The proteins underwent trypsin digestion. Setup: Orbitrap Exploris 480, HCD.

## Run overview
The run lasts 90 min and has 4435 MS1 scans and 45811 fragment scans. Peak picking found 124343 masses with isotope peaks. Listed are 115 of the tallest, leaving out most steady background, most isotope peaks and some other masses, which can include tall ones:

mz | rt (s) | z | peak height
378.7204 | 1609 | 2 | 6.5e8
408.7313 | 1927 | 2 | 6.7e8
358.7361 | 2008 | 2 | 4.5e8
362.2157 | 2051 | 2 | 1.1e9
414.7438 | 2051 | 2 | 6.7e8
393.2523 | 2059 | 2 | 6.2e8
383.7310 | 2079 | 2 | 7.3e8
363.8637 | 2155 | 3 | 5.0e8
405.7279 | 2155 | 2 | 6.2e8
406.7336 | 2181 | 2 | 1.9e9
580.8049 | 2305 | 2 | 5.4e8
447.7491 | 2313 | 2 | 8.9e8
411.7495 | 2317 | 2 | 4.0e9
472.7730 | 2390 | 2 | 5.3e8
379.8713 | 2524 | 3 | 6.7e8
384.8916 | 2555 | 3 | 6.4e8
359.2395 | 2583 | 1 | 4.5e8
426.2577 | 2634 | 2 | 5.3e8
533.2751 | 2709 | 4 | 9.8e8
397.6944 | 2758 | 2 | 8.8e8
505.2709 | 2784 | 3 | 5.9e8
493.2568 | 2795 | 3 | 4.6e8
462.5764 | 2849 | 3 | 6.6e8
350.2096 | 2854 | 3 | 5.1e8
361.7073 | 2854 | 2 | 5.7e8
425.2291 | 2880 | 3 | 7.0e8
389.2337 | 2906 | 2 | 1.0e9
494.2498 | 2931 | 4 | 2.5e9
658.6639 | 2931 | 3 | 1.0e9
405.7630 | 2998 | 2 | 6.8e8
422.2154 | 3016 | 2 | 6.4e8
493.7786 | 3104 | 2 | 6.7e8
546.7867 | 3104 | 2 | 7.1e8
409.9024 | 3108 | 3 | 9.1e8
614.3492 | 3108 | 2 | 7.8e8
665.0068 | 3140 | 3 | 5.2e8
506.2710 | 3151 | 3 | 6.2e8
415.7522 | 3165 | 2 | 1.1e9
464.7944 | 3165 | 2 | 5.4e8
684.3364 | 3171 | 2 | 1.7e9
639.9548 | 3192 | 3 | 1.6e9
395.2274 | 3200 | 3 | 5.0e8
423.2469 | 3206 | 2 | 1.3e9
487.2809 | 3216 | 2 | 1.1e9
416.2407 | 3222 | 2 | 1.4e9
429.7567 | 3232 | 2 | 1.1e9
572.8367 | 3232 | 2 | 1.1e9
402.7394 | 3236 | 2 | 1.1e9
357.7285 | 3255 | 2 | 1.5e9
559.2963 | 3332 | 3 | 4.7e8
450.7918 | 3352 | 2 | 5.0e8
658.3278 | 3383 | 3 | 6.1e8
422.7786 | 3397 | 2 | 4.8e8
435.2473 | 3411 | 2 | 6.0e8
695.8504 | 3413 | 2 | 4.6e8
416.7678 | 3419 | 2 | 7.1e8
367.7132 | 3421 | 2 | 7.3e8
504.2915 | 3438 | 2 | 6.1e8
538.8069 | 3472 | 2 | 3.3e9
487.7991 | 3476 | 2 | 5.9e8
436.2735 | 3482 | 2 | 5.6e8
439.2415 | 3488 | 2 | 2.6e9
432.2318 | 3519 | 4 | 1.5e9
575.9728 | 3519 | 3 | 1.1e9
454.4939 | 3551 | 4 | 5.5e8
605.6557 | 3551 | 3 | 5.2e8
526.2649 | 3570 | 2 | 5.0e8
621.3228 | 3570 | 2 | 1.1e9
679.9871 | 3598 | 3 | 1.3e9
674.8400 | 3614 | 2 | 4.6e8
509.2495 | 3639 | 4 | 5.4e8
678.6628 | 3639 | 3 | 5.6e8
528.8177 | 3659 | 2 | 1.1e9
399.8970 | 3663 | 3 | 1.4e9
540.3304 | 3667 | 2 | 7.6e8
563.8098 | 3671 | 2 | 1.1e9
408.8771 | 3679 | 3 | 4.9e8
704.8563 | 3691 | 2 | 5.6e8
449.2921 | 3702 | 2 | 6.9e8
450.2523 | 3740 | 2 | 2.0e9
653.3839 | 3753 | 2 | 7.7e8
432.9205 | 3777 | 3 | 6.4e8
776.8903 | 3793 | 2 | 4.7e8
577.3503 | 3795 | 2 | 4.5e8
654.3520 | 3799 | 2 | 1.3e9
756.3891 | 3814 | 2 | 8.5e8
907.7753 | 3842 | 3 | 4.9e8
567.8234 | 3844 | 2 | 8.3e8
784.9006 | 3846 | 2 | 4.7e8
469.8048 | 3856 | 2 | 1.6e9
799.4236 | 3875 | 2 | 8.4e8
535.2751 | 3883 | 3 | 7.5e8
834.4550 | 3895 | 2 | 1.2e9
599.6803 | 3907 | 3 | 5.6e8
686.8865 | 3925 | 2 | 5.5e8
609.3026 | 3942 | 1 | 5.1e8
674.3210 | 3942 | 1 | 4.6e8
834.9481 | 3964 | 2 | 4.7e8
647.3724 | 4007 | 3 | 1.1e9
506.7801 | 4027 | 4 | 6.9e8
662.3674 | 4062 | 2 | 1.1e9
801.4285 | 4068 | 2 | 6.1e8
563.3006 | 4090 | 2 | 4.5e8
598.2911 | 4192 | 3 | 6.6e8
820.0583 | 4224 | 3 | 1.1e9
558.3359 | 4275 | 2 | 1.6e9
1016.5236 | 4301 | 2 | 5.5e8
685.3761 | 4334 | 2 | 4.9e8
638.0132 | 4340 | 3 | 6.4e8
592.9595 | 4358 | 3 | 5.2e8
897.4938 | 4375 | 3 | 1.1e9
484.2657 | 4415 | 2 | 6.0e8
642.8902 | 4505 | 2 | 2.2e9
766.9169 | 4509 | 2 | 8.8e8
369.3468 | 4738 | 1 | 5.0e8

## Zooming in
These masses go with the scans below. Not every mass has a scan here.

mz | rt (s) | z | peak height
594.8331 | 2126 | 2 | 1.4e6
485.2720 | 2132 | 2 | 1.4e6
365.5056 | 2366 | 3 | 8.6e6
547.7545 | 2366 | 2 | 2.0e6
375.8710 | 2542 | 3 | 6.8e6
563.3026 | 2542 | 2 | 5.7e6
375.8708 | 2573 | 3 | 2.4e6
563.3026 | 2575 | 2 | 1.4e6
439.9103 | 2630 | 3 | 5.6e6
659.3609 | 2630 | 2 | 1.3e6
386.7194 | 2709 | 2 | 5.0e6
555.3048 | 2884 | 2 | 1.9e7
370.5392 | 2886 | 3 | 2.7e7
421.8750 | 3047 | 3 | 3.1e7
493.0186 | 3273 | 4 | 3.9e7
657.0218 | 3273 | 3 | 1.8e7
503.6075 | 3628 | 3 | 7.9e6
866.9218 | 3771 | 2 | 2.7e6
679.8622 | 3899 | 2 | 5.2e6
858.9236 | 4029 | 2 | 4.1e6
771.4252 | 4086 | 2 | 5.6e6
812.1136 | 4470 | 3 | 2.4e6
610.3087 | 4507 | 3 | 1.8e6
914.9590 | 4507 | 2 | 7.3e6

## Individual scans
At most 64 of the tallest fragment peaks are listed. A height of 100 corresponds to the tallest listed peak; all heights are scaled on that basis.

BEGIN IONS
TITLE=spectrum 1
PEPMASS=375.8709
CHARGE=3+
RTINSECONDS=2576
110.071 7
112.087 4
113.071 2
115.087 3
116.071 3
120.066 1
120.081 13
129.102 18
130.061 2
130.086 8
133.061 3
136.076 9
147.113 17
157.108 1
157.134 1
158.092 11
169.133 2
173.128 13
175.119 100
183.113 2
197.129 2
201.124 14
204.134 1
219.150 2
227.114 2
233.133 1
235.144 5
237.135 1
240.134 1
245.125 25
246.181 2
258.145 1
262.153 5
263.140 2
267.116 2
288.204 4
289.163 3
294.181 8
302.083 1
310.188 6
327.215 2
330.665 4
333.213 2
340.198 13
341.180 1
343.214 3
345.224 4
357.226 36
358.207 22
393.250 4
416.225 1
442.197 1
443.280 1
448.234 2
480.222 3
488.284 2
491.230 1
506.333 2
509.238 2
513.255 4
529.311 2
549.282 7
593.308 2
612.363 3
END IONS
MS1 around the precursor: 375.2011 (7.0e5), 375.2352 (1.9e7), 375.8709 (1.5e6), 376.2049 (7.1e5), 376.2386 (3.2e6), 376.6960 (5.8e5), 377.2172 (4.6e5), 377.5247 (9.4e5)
Sequence: KEM[Oxidation]SQIVFK
Estimated confidence: good, 90%
Lower-ranked matches: n/a
Annotated peaks: 120.081 -> immonium F; 129.102 -> y1-H2O; 130.086 -> y1-NH3; 147.113 -> y1; 197.129 -> y3²⁺; 240.134 -> b2-H2O; 258.145 -> b2; 294.181 -> y2; 341.180 -> b3-CH4SO; 393.250 -> y3; 506.333 -> y4

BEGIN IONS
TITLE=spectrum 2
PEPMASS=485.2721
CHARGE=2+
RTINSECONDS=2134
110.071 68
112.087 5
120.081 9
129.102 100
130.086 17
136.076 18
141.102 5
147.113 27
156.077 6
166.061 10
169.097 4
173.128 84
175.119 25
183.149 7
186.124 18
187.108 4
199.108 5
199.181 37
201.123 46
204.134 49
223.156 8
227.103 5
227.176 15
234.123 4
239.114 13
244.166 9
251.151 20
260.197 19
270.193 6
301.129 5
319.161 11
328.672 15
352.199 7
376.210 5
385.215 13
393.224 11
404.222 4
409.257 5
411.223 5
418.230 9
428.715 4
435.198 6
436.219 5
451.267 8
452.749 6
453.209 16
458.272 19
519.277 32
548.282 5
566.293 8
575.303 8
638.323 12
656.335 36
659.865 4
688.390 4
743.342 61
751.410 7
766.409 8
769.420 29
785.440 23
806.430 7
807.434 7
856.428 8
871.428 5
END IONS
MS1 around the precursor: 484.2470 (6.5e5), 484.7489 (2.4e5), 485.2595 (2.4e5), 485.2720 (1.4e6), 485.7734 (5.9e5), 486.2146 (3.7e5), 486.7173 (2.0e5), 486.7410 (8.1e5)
Sequence: TVIHTVDGK
Estimated confidence: firm, 99%
Lower-ranked matches: n/a
Annotated peaks: 110.071 -> immonium H; 129.102 -> y1-H2O; 130.086 -> y1-NH3; 147.113 -> y1; 173.128 -> a2; 186.124 -> y2-H2O; 187.108 -> y2-NH3; 201.123 -> b2; 204.134 -> y2; 223.156 -> internal-IH-CO; 239.114 -> internal-HT; 251.151 -> internal-IH; 319.161 -> y3; 328.672 -> y6²⁺; 352.199 -> internal-IHT; 376.210 -> y7-H2O²⁺; 385.215 -> y7²⁺; 418.230 -> y4; 451.267 -> b4; 453.209 -> internal-HTVD; 519.277 -> y5; 638.323 -> y6-H2O; 656.335 -> y6; 751.410 -> y7-H2O; 766.409 -> b7; 769.420 -> y7

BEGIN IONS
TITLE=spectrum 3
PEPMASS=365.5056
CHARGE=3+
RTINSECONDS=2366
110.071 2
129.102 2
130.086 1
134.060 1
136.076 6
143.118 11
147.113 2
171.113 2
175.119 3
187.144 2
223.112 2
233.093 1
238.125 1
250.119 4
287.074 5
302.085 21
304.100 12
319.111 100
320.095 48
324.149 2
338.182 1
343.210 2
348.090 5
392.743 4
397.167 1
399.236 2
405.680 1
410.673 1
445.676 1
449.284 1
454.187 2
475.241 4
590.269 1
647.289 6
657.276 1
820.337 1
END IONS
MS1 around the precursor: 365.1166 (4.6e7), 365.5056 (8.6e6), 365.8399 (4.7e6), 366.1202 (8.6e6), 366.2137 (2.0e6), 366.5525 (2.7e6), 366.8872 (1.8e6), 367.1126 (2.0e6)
Sequence: GLNYGDHYR
Estimated confidence: firm, 99%
Lower-ranked matches: n/a
Annotated peaks: 110.071 -> immonium H; 136.076 -> immonium Y; 143.118 -> a2; 171.113 -> b2; 175.119 -> y1; 238.125 -> y3²⁺; 324.149 -> y5²⁺; 338.182 -> y2; 397.167 -> y6-NH3²⁺; 405.680 -> y6²⁺; 454.187 -> y7-NH3²⁺; 475.241 -> y3; 590.269 -> y4; 647.289 -> y5

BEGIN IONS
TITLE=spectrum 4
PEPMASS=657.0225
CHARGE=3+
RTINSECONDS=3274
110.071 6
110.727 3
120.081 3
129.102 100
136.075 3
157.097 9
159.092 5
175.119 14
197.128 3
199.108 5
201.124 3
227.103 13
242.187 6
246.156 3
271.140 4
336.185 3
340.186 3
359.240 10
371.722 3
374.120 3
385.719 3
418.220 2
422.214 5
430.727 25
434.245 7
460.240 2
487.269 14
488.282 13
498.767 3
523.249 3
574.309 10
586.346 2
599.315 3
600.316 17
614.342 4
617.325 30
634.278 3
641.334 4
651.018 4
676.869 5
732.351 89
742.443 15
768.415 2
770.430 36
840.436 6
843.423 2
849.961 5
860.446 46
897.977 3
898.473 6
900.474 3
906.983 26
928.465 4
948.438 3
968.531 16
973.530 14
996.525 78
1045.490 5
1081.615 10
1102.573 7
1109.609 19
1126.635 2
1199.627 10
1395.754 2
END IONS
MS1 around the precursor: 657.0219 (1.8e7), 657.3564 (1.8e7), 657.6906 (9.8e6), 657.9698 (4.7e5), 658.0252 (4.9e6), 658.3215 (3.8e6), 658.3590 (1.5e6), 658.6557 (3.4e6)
Sequence: GVNFRPVPEIKDEELAR
Estimated confidence: firm, 99%
Lower-ranked matches: n/a
Annotated peaks: 120.081 -> immonium F; 129.102 -> a2; 157.097 -> b2; 175.119 -> y1; 197.128 -> internal-PV; 199.108 -> internal-PE-CO; 227.103 -> internal-PE; 242.187 -> internal-IK; 246.156 -> y2; 271.140 -> b3; 336.185 -> b6²⁺; 340.186 -> internal-PEI; 359.240 -> y3; 374.120 -> internal-DEE; 385.719 -> b7²⁺; 418.220 -> internal-NFR; 422.214 -> y7-NH3²⁺; 430.727 -> y7²⁺; 434.245 -> b8²⁺; 487.269 -> y8²⁺; 488.282 -> y4; 498.767 -> b9²⁺; 574.309 -> b5; 599.315 -> y5-H2O; 600.316 -> y10²⁺; 617.325 -> y5; 641.334 -> y11-NH3²⁺; 651.018 -> parent-H2O³⁺; 676.869 -> b12²⁺; 732.351 -> y6; 770.430 -> b7; 843.423 -> y7-NH3; 849.961 -> y14²⁺; 860.446 -> y7; 897.977 -> b16²⁺; 898.473 -> y15-NH3²⁺; 906.983 -> y15²⁺; 968.531 -> a9; 973.530 -> y8; 996.525 -> b9; 1081.615 -> a10; 1102.573 -> y9; 1109.609 -> b10; 1199.627 -> y10; 1395.754 -> y12

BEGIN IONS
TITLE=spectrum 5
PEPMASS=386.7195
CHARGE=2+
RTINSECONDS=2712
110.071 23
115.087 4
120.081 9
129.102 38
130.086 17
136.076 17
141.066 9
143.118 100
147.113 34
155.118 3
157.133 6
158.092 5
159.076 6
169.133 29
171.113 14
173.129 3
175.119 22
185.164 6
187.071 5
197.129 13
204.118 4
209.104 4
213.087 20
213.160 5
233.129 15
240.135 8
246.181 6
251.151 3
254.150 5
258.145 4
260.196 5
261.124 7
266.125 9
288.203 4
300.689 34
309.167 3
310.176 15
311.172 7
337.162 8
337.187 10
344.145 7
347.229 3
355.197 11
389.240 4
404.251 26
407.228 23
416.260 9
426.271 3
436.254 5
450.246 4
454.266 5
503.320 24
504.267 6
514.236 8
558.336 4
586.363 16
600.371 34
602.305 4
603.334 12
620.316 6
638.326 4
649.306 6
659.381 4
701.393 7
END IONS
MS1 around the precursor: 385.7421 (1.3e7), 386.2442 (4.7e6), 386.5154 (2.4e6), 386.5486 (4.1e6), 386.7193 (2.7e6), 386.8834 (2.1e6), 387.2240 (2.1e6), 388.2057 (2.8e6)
Sequence: ADGLQLR
Estimated confidence: fair, 65%
Lower-ranked matches: something else (speculative, 35%)
Annotated peaks: 158.092 -> y1-NH3; 159.076 -> a2; 175.119 -> y1; 187.071 -> b2; 288.203 -> y2; 416.260 -> y3; 586.363 -> y5; 701.393 -> y6

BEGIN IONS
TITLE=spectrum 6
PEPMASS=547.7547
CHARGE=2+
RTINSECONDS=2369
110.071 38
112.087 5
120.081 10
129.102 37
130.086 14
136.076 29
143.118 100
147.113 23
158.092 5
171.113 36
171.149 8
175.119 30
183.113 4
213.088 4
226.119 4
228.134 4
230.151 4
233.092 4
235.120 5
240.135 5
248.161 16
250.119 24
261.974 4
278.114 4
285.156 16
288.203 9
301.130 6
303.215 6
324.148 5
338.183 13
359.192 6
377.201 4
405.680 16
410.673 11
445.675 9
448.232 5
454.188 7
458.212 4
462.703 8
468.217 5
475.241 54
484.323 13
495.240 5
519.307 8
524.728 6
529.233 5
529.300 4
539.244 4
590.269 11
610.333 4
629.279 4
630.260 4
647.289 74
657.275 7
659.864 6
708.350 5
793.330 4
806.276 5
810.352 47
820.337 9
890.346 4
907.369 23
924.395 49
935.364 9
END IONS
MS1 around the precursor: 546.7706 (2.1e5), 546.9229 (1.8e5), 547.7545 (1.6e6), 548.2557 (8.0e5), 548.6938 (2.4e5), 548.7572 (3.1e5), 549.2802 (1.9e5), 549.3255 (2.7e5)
The same neutral mass as scan 3, in a different charge state and at about the same time. Recurring here: that scan's b2, y1, y2, y3, y4, y5, y5²⁺ and y6²⁺.
Sequence: GLNYGDHYR
Estimated confidence: firm, 99%
Lower-ranked matches: n/a
Annotated peaks: 110.071 -> immonium H; 112.087 -> immonium R-NH3; 136.076 -> immonium Y; 143.118 -> a2; 158.092 -> y1-NH3; 171.113 -> b2; 175.119 -> y1; 228.134 -> internal-LN; 250.119 -> internal-NY-CO; 278.114 -> internal-NY; 285.156 -> b3; 301.130 -> internal-HY; 324.148 -> y5²⁺; 338.183 -> y2; 405.680 -> y6²⁺; 454.188 -> y7-NH3²⁺; 458.212 -> y3-NH3; 462.703 -> y7²⁺; 475.241 -> y3; 539.244 -> parent-NH3²⁺; 590.269 -> y4; 629.279 -> y5-H2O; 630.260 -> y5-NH3; 647.289 -> y5; 793.330 -> y6-NH3; 810.352 -> y6; 907.369 -> y7-NH3; 924.395 -> y7

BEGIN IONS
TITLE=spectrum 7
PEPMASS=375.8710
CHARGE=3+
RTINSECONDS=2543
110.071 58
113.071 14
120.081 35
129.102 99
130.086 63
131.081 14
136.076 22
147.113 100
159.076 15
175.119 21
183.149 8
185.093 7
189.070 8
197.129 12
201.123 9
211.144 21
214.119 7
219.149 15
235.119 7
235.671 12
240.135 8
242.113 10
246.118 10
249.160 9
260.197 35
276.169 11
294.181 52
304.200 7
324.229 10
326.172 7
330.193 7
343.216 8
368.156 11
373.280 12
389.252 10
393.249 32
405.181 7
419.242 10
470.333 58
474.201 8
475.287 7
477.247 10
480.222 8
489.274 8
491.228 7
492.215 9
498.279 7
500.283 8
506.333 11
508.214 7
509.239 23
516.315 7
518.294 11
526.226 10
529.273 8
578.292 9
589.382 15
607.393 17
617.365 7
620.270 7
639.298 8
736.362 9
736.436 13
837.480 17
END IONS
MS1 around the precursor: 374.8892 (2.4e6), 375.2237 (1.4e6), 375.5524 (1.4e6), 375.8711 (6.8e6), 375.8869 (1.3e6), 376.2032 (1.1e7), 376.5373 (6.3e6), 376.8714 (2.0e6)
The same precursor as scan 1. The peaks in common include scan 1's y1, y2, y3, y3²⁺ and y4.
Sequence: KEM[Oxidation]SQIVFK
Estimated confidence: firm, 99%
Lower-ranked matches: n/a
Annotated peaks: 120.081 -> immonium F; 129.102 -> y1-H2O; 130.086 -> y1-NH3; 147.113 -> y1; 197.129 -> y3²⁺; 240.135 -> b2-H2O; 276.169 -> y2-H2O; 294.181 -> y2; 393.249 -> y3; 405.181 -> b3; 474.201 -> b4-H2O; 492.215 -> b4; 506.333 -> y4; 617.365 -> y5-NH3; 620.270 -> b5

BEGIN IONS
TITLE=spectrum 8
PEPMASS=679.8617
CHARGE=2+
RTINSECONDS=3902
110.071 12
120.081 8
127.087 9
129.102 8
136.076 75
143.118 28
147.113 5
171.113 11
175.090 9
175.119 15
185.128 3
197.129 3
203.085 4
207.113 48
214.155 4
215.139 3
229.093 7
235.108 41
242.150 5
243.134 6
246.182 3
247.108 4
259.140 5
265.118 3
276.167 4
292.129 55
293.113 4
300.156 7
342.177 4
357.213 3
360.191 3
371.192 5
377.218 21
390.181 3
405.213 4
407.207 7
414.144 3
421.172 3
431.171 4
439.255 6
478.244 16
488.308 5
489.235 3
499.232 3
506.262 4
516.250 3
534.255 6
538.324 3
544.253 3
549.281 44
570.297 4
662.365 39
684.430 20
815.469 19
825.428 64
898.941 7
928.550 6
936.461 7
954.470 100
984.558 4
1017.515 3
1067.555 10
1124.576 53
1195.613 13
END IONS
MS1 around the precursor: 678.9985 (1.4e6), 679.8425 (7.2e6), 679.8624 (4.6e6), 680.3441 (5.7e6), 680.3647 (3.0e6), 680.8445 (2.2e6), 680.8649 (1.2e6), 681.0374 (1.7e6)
Sequence: AMNNIMPVLEVK
Estimated confidence: good, 90%
Lower-ranked matches: n/a
Annotated peaks: 129.102 -> y1-H2O; 147.113 -> y1; 175.090 -> a2; 203.085 -> b2; 246.182 -> y2; 357.213 -> y3-H2O; 414.144 -> b4-NH3; 431.171 -> b4; 488.308 -> y4; 544.253 -> b5; 684.430 -> y6; 815.469 -> y7; 928.550 -> y8
Apparently also in the isolation window: YAGIEYIAAMTR (2+, m/z 679.84): 175.119 -> y1; 235.108 -> b2; 276.167 -> y2; 292.129 -> b3; 405.213 -> b4; 407.207 -> y3; 478.244 -> y4; 534.255 -> b5; 549.281 -> y5; 662.365 -> y6; 825.428 -> y7; 954.470 -> y8; 1067.555 -> y9; 1124.576 -> y10; 1195.613 -> y11

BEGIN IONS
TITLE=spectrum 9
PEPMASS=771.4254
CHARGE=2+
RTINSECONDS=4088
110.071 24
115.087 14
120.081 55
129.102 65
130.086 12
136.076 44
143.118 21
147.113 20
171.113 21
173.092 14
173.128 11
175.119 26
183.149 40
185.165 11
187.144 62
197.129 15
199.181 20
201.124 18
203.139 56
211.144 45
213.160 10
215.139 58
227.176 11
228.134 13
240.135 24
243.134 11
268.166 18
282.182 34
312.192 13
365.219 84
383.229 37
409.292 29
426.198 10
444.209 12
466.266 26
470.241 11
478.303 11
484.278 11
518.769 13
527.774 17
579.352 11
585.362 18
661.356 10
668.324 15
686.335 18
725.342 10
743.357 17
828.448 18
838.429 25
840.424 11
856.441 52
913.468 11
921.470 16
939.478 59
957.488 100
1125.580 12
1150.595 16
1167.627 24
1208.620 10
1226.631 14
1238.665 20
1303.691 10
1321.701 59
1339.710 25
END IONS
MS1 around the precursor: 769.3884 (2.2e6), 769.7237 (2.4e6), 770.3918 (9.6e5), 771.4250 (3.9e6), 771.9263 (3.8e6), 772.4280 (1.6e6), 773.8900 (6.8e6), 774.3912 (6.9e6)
Sequence: EKADELGITPLATIA
Estimated confidence: firm, 99%
Lower-ranked matches: n/a
Annotated peaks: 203.139 -> y2; 240.135 -> b2-H2O; 282.182 -> internal-PLA; 312.192 -> internal-ITP; 383.229 -> internal-TPLA; 426.198 -> b4-H2O; 444.209 -> b4; 470.241 -> b9-H2O²⁺; 518.769 -> b10-H2O²⁺; 527.774 -> b10²⁺; 585.362 -> y6; 661.356 -> b13-H2O²⁺; 668.324 -> b6-H2O; 686.335 -> b6; 725.342 -> b7-H2O; 743.357 -> b7; 828.448 -> a8; 838.429 -> b8-H2O; 856.441 -> b8; 939.478 -> b9-H2O; 957.488 -> b9; 1150.595 -> b11-NH3; 1167.627 -> b11; 1238.665 -> b12; 1321.701 -> b13-H2O; 1339.710 -> b13

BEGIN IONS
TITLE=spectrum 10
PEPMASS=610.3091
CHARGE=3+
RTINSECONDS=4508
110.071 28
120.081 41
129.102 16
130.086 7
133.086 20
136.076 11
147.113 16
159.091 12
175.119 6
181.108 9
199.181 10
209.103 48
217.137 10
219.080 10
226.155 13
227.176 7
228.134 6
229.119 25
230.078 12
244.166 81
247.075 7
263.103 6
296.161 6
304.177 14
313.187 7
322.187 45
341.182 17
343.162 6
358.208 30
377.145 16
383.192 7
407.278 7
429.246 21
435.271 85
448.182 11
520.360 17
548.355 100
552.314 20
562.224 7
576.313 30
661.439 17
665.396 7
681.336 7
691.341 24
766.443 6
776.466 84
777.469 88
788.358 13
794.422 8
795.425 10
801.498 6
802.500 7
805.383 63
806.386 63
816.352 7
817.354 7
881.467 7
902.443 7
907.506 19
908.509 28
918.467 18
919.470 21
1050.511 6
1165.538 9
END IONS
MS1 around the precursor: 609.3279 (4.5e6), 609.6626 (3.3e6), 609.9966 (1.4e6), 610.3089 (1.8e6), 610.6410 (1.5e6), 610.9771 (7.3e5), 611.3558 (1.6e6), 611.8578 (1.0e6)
Sequence: SAWEFIDVDTLYTLR
Estimated confidence: good, 90%
Lower-ranked matches: n/a
Annotated peaks: 120.081 -> immonium F; 136.076 -> immonium Y; 159.091 -> immonium W; 175.119 -> y1; 552.314 -> y4; 665.396 -> y5; 766.443 -> y6; 881.467 -> y7
Apparently also in the isolation window: HAILIIDMLNDFANPK (3+, m/z 608.99): 147.113 -> y1; 209.103 -> b2; 244.166 -> y2; 322.187 -> b3; 358.208 -> y3; 429.246 -> y4; 435.271 -> b4; 548.355 -> b5; 576.313 -> y5; 661.439 -> b6; 691.341 -> y6; 776.466 -> b7; 805.383 -> y7; 907.506 -> b8; 918.467 -> y8

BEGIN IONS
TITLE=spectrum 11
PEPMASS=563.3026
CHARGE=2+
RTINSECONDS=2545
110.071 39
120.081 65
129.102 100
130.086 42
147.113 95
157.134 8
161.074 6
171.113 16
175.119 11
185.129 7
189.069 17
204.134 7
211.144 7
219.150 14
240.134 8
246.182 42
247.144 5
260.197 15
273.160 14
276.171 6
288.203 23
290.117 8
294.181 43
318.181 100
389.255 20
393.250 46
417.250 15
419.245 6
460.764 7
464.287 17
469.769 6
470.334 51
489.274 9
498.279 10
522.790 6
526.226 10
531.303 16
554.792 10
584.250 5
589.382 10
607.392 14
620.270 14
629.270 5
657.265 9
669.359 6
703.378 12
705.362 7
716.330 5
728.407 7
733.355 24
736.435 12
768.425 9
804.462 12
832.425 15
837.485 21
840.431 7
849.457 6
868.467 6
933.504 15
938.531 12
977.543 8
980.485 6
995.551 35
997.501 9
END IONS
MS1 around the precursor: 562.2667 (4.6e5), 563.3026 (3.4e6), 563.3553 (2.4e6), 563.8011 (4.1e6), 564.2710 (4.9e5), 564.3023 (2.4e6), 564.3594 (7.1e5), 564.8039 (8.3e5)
Same neutral mass as scan 1, at another charge. Recurring here: that scan's y1, y2 and y3.
Sequence: KEM[Oxidation]SQIVFK
Estimated confidence: firm, 99%
Lower-ranked matches: n/a
Annotated peaks: 120.081 -> immonium F; 129.102 -> y1-H2O; 130.086 -> y1-NH3; 147.113 -> y1; 240.134 -> b2-H2O; 276.171 -> y2-H2O; 294.181 -> y2; 393.250 -> y3; 531.303 -> parent-CH4SO²⁺; 554.792 -> parent-NH3²⁺; 620.270 -> b5; 669.359 -> b6-CH4SO; 705.362 -> a6; 716.330 -> b6-NH3; 733.355 -> b6; 768.425 -> b7-CH4SO; 804.462 -> y7-CH4SO; 832.425 -> b7; 868.467 -> y7; 933.504 -> y8-CH4SO; 980.485 -> y8-NH3; 997.501 -> y8

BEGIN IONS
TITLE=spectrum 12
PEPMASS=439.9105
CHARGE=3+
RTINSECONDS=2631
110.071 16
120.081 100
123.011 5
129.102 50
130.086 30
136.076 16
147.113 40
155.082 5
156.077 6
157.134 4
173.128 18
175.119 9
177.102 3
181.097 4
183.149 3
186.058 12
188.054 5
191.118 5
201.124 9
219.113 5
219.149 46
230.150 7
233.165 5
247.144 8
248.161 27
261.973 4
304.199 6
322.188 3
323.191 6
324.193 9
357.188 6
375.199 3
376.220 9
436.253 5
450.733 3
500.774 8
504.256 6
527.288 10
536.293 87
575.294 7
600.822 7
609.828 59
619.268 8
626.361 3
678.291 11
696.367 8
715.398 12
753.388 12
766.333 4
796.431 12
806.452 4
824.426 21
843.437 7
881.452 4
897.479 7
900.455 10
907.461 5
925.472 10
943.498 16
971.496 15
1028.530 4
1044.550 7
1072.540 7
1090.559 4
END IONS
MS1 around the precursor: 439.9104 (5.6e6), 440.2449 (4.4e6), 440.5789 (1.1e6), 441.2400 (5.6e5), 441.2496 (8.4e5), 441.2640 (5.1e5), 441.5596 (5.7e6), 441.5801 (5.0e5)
Sequence: VFAERPIEGATK
Estimated confidence: firm, 99%
Lower-ranked matches: n/a
Annotated peaks: 120.081 -> immonium F; 129.102 -> y1-H2O; 130.086 -> y1-NH3; 147.113 -> y1; 191.118 -> internal-FA-CO; 219.113 -> internal-FA; 219.149 -> a2; 230.150 -> y2-H2O; 247.144 -> b2; 248.161 -> y2; 357.188 -> internal-AER; 376.220 -> y4; 436.253 -> y8²⁺; 500.774 -> y9²⁺; 504.256 -> internal-FAER; 527.288 -> y10-H2O²⁺; 536.293 -> y10²⁺; 600.822 -> y11-H2O²⁺; 609.828 -> y11²⁺; 715.398 -> y7; 796.431 -> b7-NH3; 925.472 -> b8-NH3

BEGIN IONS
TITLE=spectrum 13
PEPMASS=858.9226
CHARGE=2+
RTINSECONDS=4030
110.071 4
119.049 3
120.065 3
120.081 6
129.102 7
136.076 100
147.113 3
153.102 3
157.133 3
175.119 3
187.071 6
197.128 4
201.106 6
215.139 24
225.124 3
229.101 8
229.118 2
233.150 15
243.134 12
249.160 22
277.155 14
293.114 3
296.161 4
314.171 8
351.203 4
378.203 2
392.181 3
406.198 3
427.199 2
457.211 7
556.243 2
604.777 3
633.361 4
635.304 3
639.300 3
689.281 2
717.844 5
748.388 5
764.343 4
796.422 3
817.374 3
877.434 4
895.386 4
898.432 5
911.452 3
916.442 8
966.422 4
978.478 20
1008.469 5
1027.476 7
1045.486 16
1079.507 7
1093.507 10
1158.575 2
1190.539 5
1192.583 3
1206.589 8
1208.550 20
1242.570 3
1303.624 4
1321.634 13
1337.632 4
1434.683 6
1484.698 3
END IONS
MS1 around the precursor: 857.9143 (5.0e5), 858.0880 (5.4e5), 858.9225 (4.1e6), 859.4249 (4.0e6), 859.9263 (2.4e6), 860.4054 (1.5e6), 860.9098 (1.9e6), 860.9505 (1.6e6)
Sequence: ELAMEDKVEYLYIT
Estimated confidence: firm, 99%
Lower-ranked matches: n/a
Annotated peaks: 120.065 -> y1; 136.076 -> immonium Y; 215.139 -> a2; 225.124 -> b2-H2O; 229.118 -> internal-VE; 233.150 -> y2; 243.134 -> b2; 249.160 -> internal-YL-CO; 277.155 -> internal-YL; 293.114 -> internal-EY; 296.161 -> b3-H2O; 314.171 -> b3; 378.203 -> y3-H2O; 392.181 -> internal-VEY; 406.198 -> internal-EYL; 427.199 -> b4-H2O; 556.243 -> b5-H2O; 604.777 -> b10²⁺; 689.281 -> b6; 817.374 -> b7; 898.432 -> b8-H2O; 916.442 -> b8; 1027.476 -> b9-H2O; 1045.486 -> b9; 1190.539 -> b10-H2O; 1208.550 -> b10; 1303.624 -> b11-H2O; 1321.634 -> b11; 1484.698 -> b12

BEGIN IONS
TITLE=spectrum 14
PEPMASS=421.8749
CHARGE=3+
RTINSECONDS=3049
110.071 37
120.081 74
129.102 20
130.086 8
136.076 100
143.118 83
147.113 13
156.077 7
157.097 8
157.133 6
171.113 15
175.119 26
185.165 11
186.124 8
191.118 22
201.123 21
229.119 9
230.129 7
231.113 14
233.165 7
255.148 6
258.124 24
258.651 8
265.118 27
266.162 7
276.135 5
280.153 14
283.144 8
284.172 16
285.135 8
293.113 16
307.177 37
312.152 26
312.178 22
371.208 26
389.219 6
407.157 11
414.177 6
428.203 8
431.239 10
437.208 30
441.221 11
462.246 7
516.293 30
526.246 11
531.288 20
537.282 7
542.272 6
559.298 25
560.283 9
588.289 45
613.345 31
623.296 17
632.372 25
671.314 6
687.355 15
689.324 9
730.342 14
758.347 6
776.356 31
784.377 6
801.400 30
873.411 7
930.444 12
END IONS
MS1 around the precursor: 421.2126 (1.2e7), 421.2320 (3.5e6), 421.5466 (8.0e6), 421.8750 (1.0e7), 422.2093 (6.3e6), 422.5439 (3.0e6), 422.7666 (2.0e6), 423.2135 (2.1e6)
Sequence: AVYENVFEHR
Estimated confidence: firm, 99%
Lower-ranked matches: n/a
Annotated peaks: 110.071 -> immonium H; 120.081 -> immonium F; 136.076 -> immonium Y; 143.118 -> a2; 171.113 -> b2; 175.119 -> y1; 312.178 -> y2; 407.157 -> internal-YEN; 414.177 -> internal-FEH; 441.221 -> y3; 588.289 -> y4; 687.355 -> y5; 784.377 -> y6-NH3; 801.400 -> y6; 930.444 -> y7

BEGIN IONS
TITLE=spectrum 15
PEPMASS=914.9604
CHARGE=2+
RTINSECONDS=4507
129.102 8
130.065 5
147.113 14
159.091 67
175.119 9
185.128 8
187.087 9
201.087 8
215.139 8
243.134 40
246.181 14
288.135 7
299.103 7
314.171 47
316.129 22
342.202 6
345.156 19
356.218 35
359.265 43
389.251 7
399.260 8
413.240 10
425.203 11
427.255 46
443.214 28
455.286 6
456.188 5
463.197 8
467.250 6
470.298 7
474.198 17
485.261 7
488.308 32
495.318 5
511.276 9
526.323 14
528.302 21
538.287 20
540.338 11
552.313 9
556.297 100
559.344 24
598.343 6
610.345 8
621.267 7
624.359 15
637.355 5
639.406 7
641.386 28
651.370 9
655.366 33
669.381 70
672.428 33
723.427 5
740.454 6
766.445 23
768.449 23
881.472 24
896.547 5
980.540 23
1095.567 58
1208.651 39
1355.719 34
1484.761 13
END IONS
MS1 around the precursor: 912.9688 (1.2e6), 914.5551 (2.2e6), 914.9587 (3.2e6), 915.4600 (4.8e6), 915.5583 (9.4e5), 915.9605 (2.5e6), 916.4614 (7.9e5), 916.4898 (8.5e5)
The same neutral mass as scan 10, at another charge and at about the same time. The peaks in common include scan 10's y1, y4, y6 and y7.
Sequence: SAWEFIDVDTLYTLR
Estimated confidence: firm, 99%
Lower-ranked matches: n/a
Annotated peaks: 159.091 -> immonium W; 175.119 -> y1; 345.156 -> b3; 389.251 -> y3; 443.214 -> internal-IDVD; 456.188 -> b4-H2O; 463.197 -> internal-WEF; 474.198 -> b4; 552.313 -> y4; 621.267 -> b5; 766.445 -> y6; 881.472 -> y7; 980.540 -> y8; 1095.567 -> y9; 1208.651 -> y10; 1355.719 -> y11; 1484.761 -> y12

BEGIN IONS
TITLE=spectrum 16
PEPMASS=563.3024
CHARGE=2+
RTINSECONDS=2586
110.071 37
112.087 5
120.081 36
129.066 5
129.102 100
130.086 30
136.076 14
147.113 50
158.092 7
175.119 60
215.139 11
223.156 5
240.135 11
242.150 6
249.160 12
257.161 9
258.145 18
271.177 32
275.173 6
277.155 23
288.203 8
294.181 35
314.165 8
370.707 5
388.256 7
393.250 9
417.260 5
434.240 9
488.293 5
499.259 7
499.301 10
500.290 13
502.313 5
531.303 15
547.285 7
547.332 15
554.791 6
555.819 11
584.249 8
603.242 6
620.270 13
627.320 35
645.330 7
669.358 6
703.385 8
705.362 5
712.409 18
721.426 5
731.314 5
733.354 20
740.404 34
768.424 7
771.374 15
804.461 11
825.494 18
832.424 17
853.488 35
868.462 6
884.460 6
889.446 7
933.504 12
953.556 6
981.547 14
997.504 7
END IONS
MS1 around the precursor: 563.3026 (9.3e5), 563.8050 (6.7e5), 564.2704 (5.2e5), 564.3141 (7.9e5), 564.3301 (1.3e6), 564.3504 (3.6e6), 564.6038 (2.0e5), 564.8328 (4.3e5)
Same precursor as scan 11. Shared peaks include that scan's b5, b6, b7, y1, y2, y3, y7 and y8.
Sequence: KEM[Oxidation]SQIVFK
Estimated confidence: firm, 99%
Lower-ranked matches: n/a
Annotated peaks: 120.081 -> immonium F; 129.102 -> y1-H2O; 130.086 -> y1-NH3; 147.113 -> y1; 240.135 -> b2-H2O; 258.145 -> b2; 277.155 -> y2-NH3; 294.181 -> y2; 393.250 -> y3; 499.259 -> y8²⁺; 531.303 -> parent-CH4SO²⁺; 554.791 -> parent-NH3²⁺; 603.242 -> b5-NH3; 620.270 -> b5; 669.358 -> b6-CH4SO; 705.362 -> a6; 721.426 -> y6; 733.354 -> b6; 768.424 -> b7-CH4SO; 804.461 -> y7-CH4SO; 832.424 -> b7; 868.462 -> y7; 933.504 -> y8-CH4SO; 997.504 -> y8

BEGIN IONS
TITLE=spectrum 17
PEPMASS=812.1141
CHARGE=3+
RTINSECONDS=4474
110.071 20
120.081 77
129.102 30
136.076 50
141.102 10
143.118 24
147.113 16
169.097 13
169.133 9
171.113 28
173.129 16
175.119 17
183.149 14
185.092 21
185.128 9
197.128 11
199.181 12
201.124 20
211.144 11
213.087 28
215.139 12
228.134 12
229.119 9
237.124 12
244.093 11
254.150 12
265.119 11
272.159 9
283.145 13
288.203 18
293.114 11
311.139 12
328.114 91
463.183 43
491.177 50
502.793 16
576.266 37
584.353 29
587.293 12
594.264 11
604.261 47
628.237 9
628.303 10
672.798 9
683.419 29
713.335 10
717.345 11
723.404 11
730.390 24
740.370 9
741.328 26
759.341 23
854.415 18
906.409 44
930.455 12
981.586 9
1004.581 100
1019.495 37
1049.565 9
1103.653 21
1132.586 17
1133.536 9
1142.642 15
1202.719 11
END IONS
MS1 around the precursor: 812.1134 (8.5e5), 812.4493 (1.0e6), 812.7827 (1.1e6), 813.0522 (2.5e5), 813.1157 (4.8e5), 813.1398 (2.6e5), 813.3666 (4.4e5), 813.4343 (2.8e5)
Sequence: VATYGIVGDLNEVVPALTAEFKK
Estimated confidence: good, 90%
Lower-ranked matches: n/a
Annotated peaks: 120.081 -> immonium F; 129.102 -> y1-H2O; 136.076 -> immonium Y; 143.118 -> a2; 147.113 -> y1; 171.113 -> b2; 254.150 -> b3-H2O; 272.159 -> b3; 502.793 -> y9²⁺; 723.404 -> y6; 1004.581 -> y9; 1103.653 -> y10; 1202.719 -> y11

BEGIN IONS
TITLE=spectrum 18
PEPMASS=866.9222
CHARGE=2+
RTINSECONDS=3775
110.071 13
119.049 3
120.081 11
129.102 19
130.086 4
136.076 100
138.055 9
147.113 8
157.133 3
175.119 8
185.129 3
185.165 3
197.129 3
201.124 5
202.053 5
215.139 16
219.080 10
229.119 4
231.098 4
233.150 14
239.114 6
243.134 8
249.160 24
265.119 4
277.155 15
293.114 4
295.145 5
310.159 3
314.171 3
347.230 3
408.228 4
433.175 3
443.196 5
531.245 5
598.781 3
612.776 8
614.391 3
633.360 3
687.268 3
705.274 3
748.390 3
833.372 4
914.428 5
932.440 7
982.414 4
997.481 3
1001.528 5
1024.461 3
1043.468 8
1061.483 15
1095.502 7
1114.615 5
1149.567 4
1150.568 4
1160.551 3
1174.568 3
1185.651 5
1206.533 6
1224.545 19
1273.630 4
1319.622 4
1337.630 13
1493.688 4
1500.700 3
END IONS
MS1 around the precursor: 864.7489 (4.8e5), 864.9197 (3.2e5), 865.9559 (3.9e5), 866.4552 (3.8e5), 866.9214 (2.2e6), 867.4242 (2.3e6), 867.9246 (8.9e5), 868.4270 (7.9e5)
Relative to scan 13, the neutral mass is about 16.00 Da heavier. Shared peaks include scan 13's b2, b3 and y2. Moved by the same mass: scan 13's b6 to 705.274, b7 to 833.372, b8 to 932.440, b9 to 1061.483, b10 to 1224.545.
Sequence: ELAM[Oxidation]EDKVEYLYIT
Estimated confidence: firm, 99%
Lower-ranked matches: n/a
Annotated peaks: 136.076 -> immonium Y; 157.133 -> internal-LA-CO; 185.129 -> internal-LA; 201.124 -> internal-VE-CO; 215.139 -> a2; 219.080 -> internal-AM[Oxidation]; 229.119 -> internal-VE; 233.150 -> y2; 243.134 -> b2; 249.160 -> internal-YL-CO; 265.119 -> internal-EY-CO; 277.155 -> internal-YL; 293.114 -> internal-EY; 314.171 -> b3; 443.196 -> b4-H2O; 531.245 -> b9²⁺; 612.776 -> b10²⁺; 687.268 -> b6-H2O; 705.274 -> b6; 833.372 -> b7; 914.428 -> b8-H2O; 932.440 -> b8; 997.481 -> b9-CH4SO; 1043.468 -> b9-H2O; 1061.483 -> b9; 1160.551 -> b10-CH4SO; 1206.533 -> b10-H2O; 1224.545 -> b10; 1273.630 -> b11-CH4SO; 1319.622 -> b11-H2O; 1337.630 -> b11; 1500.700 -> b12

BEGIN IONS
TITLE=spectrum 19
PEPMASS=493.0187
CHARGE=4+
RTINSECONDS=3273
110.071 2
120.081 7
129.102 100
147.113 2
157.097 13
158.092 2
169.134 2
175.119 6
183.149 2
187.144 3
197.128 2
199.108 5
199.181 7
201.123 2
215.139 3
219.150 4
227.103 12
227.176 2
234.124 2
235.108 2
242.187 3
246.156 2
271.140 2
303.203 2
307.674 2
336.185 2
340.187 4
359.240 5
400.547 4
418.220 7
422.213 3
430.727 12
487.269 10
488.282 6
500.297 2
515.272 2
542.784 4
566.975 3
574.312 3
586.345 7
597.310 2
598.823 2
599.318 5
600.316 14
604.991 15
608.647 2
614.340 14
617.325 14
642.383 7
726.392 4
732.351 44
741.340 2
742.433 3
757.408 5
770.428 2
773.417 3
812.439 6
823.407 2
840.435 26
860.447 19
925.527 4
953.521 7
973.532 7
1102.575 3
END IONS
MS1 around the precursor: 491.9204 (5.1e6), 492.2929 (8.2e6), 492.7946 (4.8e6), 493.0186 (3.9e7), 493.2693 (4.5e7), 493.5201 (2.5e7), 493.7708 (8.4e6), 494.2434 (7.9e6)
Same neutral mass as scan 4, at another charge and at about the same time. Recurring here: that scan's y5, y6, y7, y7²⁺, y8, y8²⁺, y9 and y10²⁺.
Sequence: GVNFRPVPEIKDEELAR
Estimated confidence: firm, 99%
Lower-ranked matches: n/a
Annotated peaks: 120.081 -> immonium F; 129.102 -> a2; 157.097 -> b2; 158.092 -> y1-NH3; 169.134 -> internal-PV-CO; 175.119 -> y1; 197.128 -> internal-PV; 199.108 -> internal-PE-CO; 227.103 -> internal-PE; 242.187 -> internal-IK; 246.156 -> y2; 271.140 -> b3; 336.185 -> b6²⁺; 340.187 -> internal-PEI; 359.240 -> y3; 400.547 -> y10³⁺; 418.220 -> internal-NFR; 422.213 -> y7-NH3²⁺; 430.727 -> y7²⁺; 487.269 -> y8²⁺; 488.282 -> y4; 500.297 -> internal-FRPV; 515.272 -> internal-NFRP; 542.784 -> y9-H2O²⁺; 566.975 -> y14³⁺; 574.312 -> b5; 599.318 -> y5-H2O; 600.316 -> y10²⁺; 604.991 -> y15³⁺; 617.325 -> y5; 732.351 -> y6; 742.433 -> a7; 770.428 -> b7; 860.447 -> y7; 973.532 -> y8; 1102.575 -> y9

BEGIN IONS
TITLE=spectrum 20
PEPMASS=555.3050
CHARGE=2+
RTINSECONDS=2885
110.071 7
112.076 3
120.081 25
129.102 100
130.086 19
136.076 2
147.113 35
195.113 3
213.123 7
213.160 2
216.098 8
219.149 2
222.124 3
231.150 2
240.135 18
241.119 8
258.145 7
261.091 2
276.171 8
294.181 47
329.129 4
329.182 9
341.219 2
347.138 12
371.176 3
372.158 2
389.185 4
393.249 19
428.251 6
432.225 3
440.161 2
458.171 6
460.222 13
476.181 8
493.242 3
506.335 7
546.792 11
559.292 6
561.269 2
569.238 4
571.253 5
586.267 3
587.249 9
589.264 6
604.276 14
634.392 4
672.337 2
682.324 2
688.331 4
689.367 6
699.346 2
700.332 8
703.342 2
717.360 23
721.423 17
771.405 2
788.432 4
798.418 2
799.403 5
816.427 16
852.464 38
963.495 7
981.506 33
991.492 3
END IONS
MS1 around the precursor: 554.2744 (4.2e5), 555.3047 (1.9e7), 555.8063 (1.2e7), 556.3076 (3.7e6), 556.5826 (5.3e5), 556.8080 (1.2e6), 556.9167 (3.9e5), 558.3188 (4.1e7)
Relative to scan 16, the neutral mass is about 15.99 Da lighter. Recurring here: that scan's b2, y1, y2, y3 and y6. Moved by the same mass: that scan's b5 to 604.276, b6 to 717.360, b7 to 816.427, y7 to 852.464, y8 to 981.506.
Sequence: KEMSQIVFK
Estimated confidence: firm, 99%
Lower-ranked matches: n/a
Annotated peaks: 120.081 -> immonium F; 129.102 -> y1-H2O; 130.086 -> y1-NH3; 147.113 -> y1; 213.160 -> internal-IV; 216.098 -> internal-SQ; 240.135 -> b2-H2O; 241.119 -> b2-NH3; 258.145 -> b2; 261.091 -> internal-EM; 276.171 -> y2-H2O; 294.181 -> y2; 329.129 -> internal-MSQ-H2O; 329.182 -> internal-SQI; 341.219 -> internal-QIV; 347.138 -> internal-MSQ; 371.176 -> b3-H2O; 372.158 -> b3-NH3; 389.185 -> b3; 393.249 -> y3; 428.251 -> internal-SQIV; 460.222 -> internal-MSQI; 476.181 -> internal-EMSQ; 506.335 -> y4; 546.792 -> parent-NH3²⁺; 586.267 -> b5-H2O; 587.249 -> b5-NH3; 604.276 -> b5; 634.392 -> y5; 689.367 -> a6; 699.346 -> b6-H2O; 700.332 -> b6-NH3; 717.360 -> b6; 721.423 -> y6; 788.432 -> a7; 798.418 -> b7-H2O; 799.403 -> b7-NH3; 816.427 -> b7; 852.464 -> y7; 963.495 -> b8; 981.506 -> y8

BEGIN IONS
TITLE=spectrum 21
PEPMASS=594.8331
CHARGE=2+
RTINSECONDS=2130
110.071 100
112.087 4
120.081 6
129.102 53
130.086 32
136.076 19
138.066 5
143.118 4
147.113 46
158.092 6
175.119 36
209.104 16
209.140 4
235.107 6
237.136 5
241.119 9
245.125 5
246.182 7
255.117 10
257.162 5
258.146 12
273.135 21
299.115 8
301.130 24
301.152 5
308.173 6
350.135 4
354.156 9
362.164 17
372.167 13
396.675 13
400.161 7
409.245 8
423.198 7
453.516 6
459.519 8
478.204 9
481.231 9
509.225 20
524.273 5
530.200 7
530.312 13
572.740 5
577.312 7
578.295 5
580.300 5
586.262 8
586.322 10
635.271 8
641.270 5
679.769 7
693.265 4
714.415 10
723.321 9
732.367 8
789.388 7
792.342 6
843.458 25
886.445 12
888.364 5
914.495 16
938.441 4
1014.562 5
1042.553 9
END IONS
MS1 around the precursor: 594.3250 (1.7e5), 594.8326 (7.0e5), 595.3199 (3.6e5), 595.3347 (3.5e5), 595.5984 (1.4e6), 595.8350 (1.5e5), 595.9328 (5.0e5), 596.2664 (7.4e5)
Sequence: RILTTEEAQK
Estimated confidence: good, 90%
Lower-ranked matches: n/a
Annotated peaks: 112.087 -> immonium R-NH3; 129.102 -> y1-H2O; 130.086 -> y1-NH3; 147.113 -> y1; 257.162 -> y2-H2O; 258.146 -> y2-NH3; 586.322 -> parent-NH3²⁺; 714.415 -> b6; 843.458 -> b7; 914.495 -> b8; 1014.562 -> a9; 1042.553 -> b9

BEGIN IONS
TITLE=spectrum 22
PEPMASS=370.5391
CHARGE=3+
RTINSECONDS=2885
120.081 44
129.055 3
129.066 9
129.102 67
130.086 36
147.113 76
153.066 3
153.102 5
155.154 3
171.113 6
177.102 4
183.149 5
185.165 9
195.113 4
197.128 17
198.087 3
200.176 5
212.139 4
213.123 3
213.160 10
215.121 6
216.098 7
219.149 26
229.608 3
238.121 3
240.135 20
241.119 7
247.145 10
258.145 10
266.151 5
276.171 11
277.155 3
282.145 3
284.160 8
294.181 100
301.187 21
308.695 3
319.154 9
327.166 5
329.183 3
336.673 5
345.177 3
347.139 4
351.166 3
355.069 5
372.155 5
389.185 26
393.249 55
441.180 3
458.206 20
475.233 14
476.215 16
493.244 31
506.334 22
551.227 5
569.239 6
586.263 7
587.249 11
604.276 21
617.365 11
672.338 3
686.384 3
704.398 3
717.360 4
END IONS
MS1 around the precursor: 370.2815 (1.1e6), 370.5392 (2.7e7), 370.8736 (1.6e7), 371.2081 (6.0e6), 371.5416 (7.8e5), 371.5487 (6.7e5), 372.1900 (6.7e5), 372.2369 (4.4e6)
Same neutral mass as scan 20, at another charge and at about the same time. The peaks in common include that scan's b2, b3, b5, b6, y1, y2, y3 and y4.
Sequence: KEMSQIVFK
Estimated confidence: firm, 99%
Lower-ranked matches: n/a
Annotated peaks: 120.081 -> immonium F; 129.102 -> y1-H2O; 130.086 -> y1-NH3; 147.113 -> y1; 185.165 -> internal-IV-CO; 197.128 -> y3²⁺; 198.087 -> internal-SQ-H2O; 213.160 -> internal-IV; 216.098 -> internal-SQ; 219.149 -> internal-VF-CO; 229.608 -> b4-H2O²⁺; 240.135 -> b2-H2O; 241.119 -> b2-NH3; 247.145 -> internal-VF; 258.145 -> b2; 276.171 -> y2-H2O; 277.155 -> y2-NH3; 294.181 -> y2; 329.183 -> internal-SQI; 347.139 -> internal-MSQ; 372.155 -> b3-NH3; 389.185 -> b3; 393.249 -> y3; 458.206 -> b4-H2O; 476.215 -> b4; 506.334 -> y4; 586.263 -> b5-H2O; 587.249 -> b5-NH3; 604.276 -> b5; 617.365 -> y5-NH3; 704.398 -> y6-NH3; 717.360 -> b6

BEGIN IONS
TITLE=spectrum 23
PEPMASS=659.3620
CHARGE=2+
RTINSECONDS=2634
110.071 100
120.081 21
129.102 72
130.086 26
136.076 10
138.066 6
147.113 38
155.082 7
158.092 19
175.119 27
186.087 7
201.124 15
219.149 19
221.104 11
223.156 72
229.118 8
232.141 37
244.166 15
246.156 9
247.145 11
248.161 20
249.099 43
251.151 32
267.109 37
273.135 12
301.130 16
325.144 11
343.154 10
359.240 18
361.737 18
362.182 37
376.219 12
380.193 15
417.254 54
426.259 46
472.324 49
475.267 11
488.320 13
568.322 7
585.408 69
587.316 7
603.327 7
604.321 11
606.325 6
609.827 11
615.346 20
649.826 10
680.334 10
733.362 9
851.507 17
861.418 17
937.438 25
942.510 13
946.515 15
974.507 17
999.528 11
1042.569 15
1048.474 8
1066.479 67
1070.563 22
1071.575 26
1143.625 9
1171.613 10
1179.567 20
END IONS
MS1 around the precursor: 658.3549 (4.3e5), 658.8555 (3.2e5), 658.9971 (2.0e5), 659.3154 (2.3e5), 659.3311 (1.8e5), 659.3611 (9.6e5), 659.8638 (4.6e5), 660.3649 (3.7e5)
Same neutral mass as scan 12, in a different charge state and at about the same time. Shared peaks include that scan's b2, y1, y2, y4 and y11²⁺.
Sequence: VFAERPIEGATK
Estimated confidence: firm, 99%
Lower-ranked matches: n/a
Annotated peaks: 120.081 -> immonium F; 129.102 -> y1-H2O; 130.086 -> y1-NH3; 147.113 -> y1; 219.149 -> a2; 247.145 -> b2; 248.161 -> y2; 376.219 -> y4; 603.327 -> b5; 609.827 -> y11²⁺; 942.510 -> b8; 999.528 -> b9; 1042.569 -> a10; 1070.563 -> b10; 1071.575 -> y10; 1143.625 -> a11; 1171.613 -> b11

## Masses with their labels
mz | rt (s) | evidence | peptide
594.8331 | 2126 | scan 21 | RILTTEEAQK
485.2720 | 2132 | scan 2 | TVIHTVDGK
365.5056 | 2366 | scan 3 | GLNYGDHYR
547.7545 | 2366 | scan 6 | GLNYGDHYR
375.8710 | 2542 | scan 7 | KEM[Oxidation]SQIVFK
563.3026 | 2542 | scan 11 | KEM[Oxidation]SQIVFK
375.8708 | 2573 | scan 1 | KEM[Oxidation]SQIVFK
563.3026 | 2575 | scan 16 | KEM[Oxidation]SQIVFK
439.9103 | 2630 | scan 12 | VFAERPIEGATK
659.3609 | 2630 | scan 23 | VFAERPIEGATK
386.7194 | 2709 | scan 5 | ADGLQLR (uncertain)
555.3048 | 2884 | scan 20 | KEMSQIVFK
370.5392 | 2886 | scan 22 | KEMSQIVFK
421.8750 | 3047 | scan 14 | AVYENVFEHR
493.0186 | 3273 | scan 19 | GVNFRPVPEIKDEELAR
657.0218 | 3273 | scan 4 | GVNFRPVPEIKDEELAR
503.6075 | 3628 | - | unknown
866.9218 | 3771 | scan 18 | ELAM[Oxidation]EDKVEYLYIT
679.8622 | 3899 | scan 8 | AMNNIMPVLEVK
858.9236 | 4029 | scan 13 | ELAMEDKVEYLYIT
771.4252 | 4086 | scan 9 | EKADELGITPLATIA
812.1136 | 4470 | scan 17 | VATYGIVGDLNEVVPALTAEFKK
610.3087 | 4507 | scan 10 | SAWEFIDVDTLYTLR
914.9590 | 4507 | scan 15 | SAWEFIDVDTLYTLR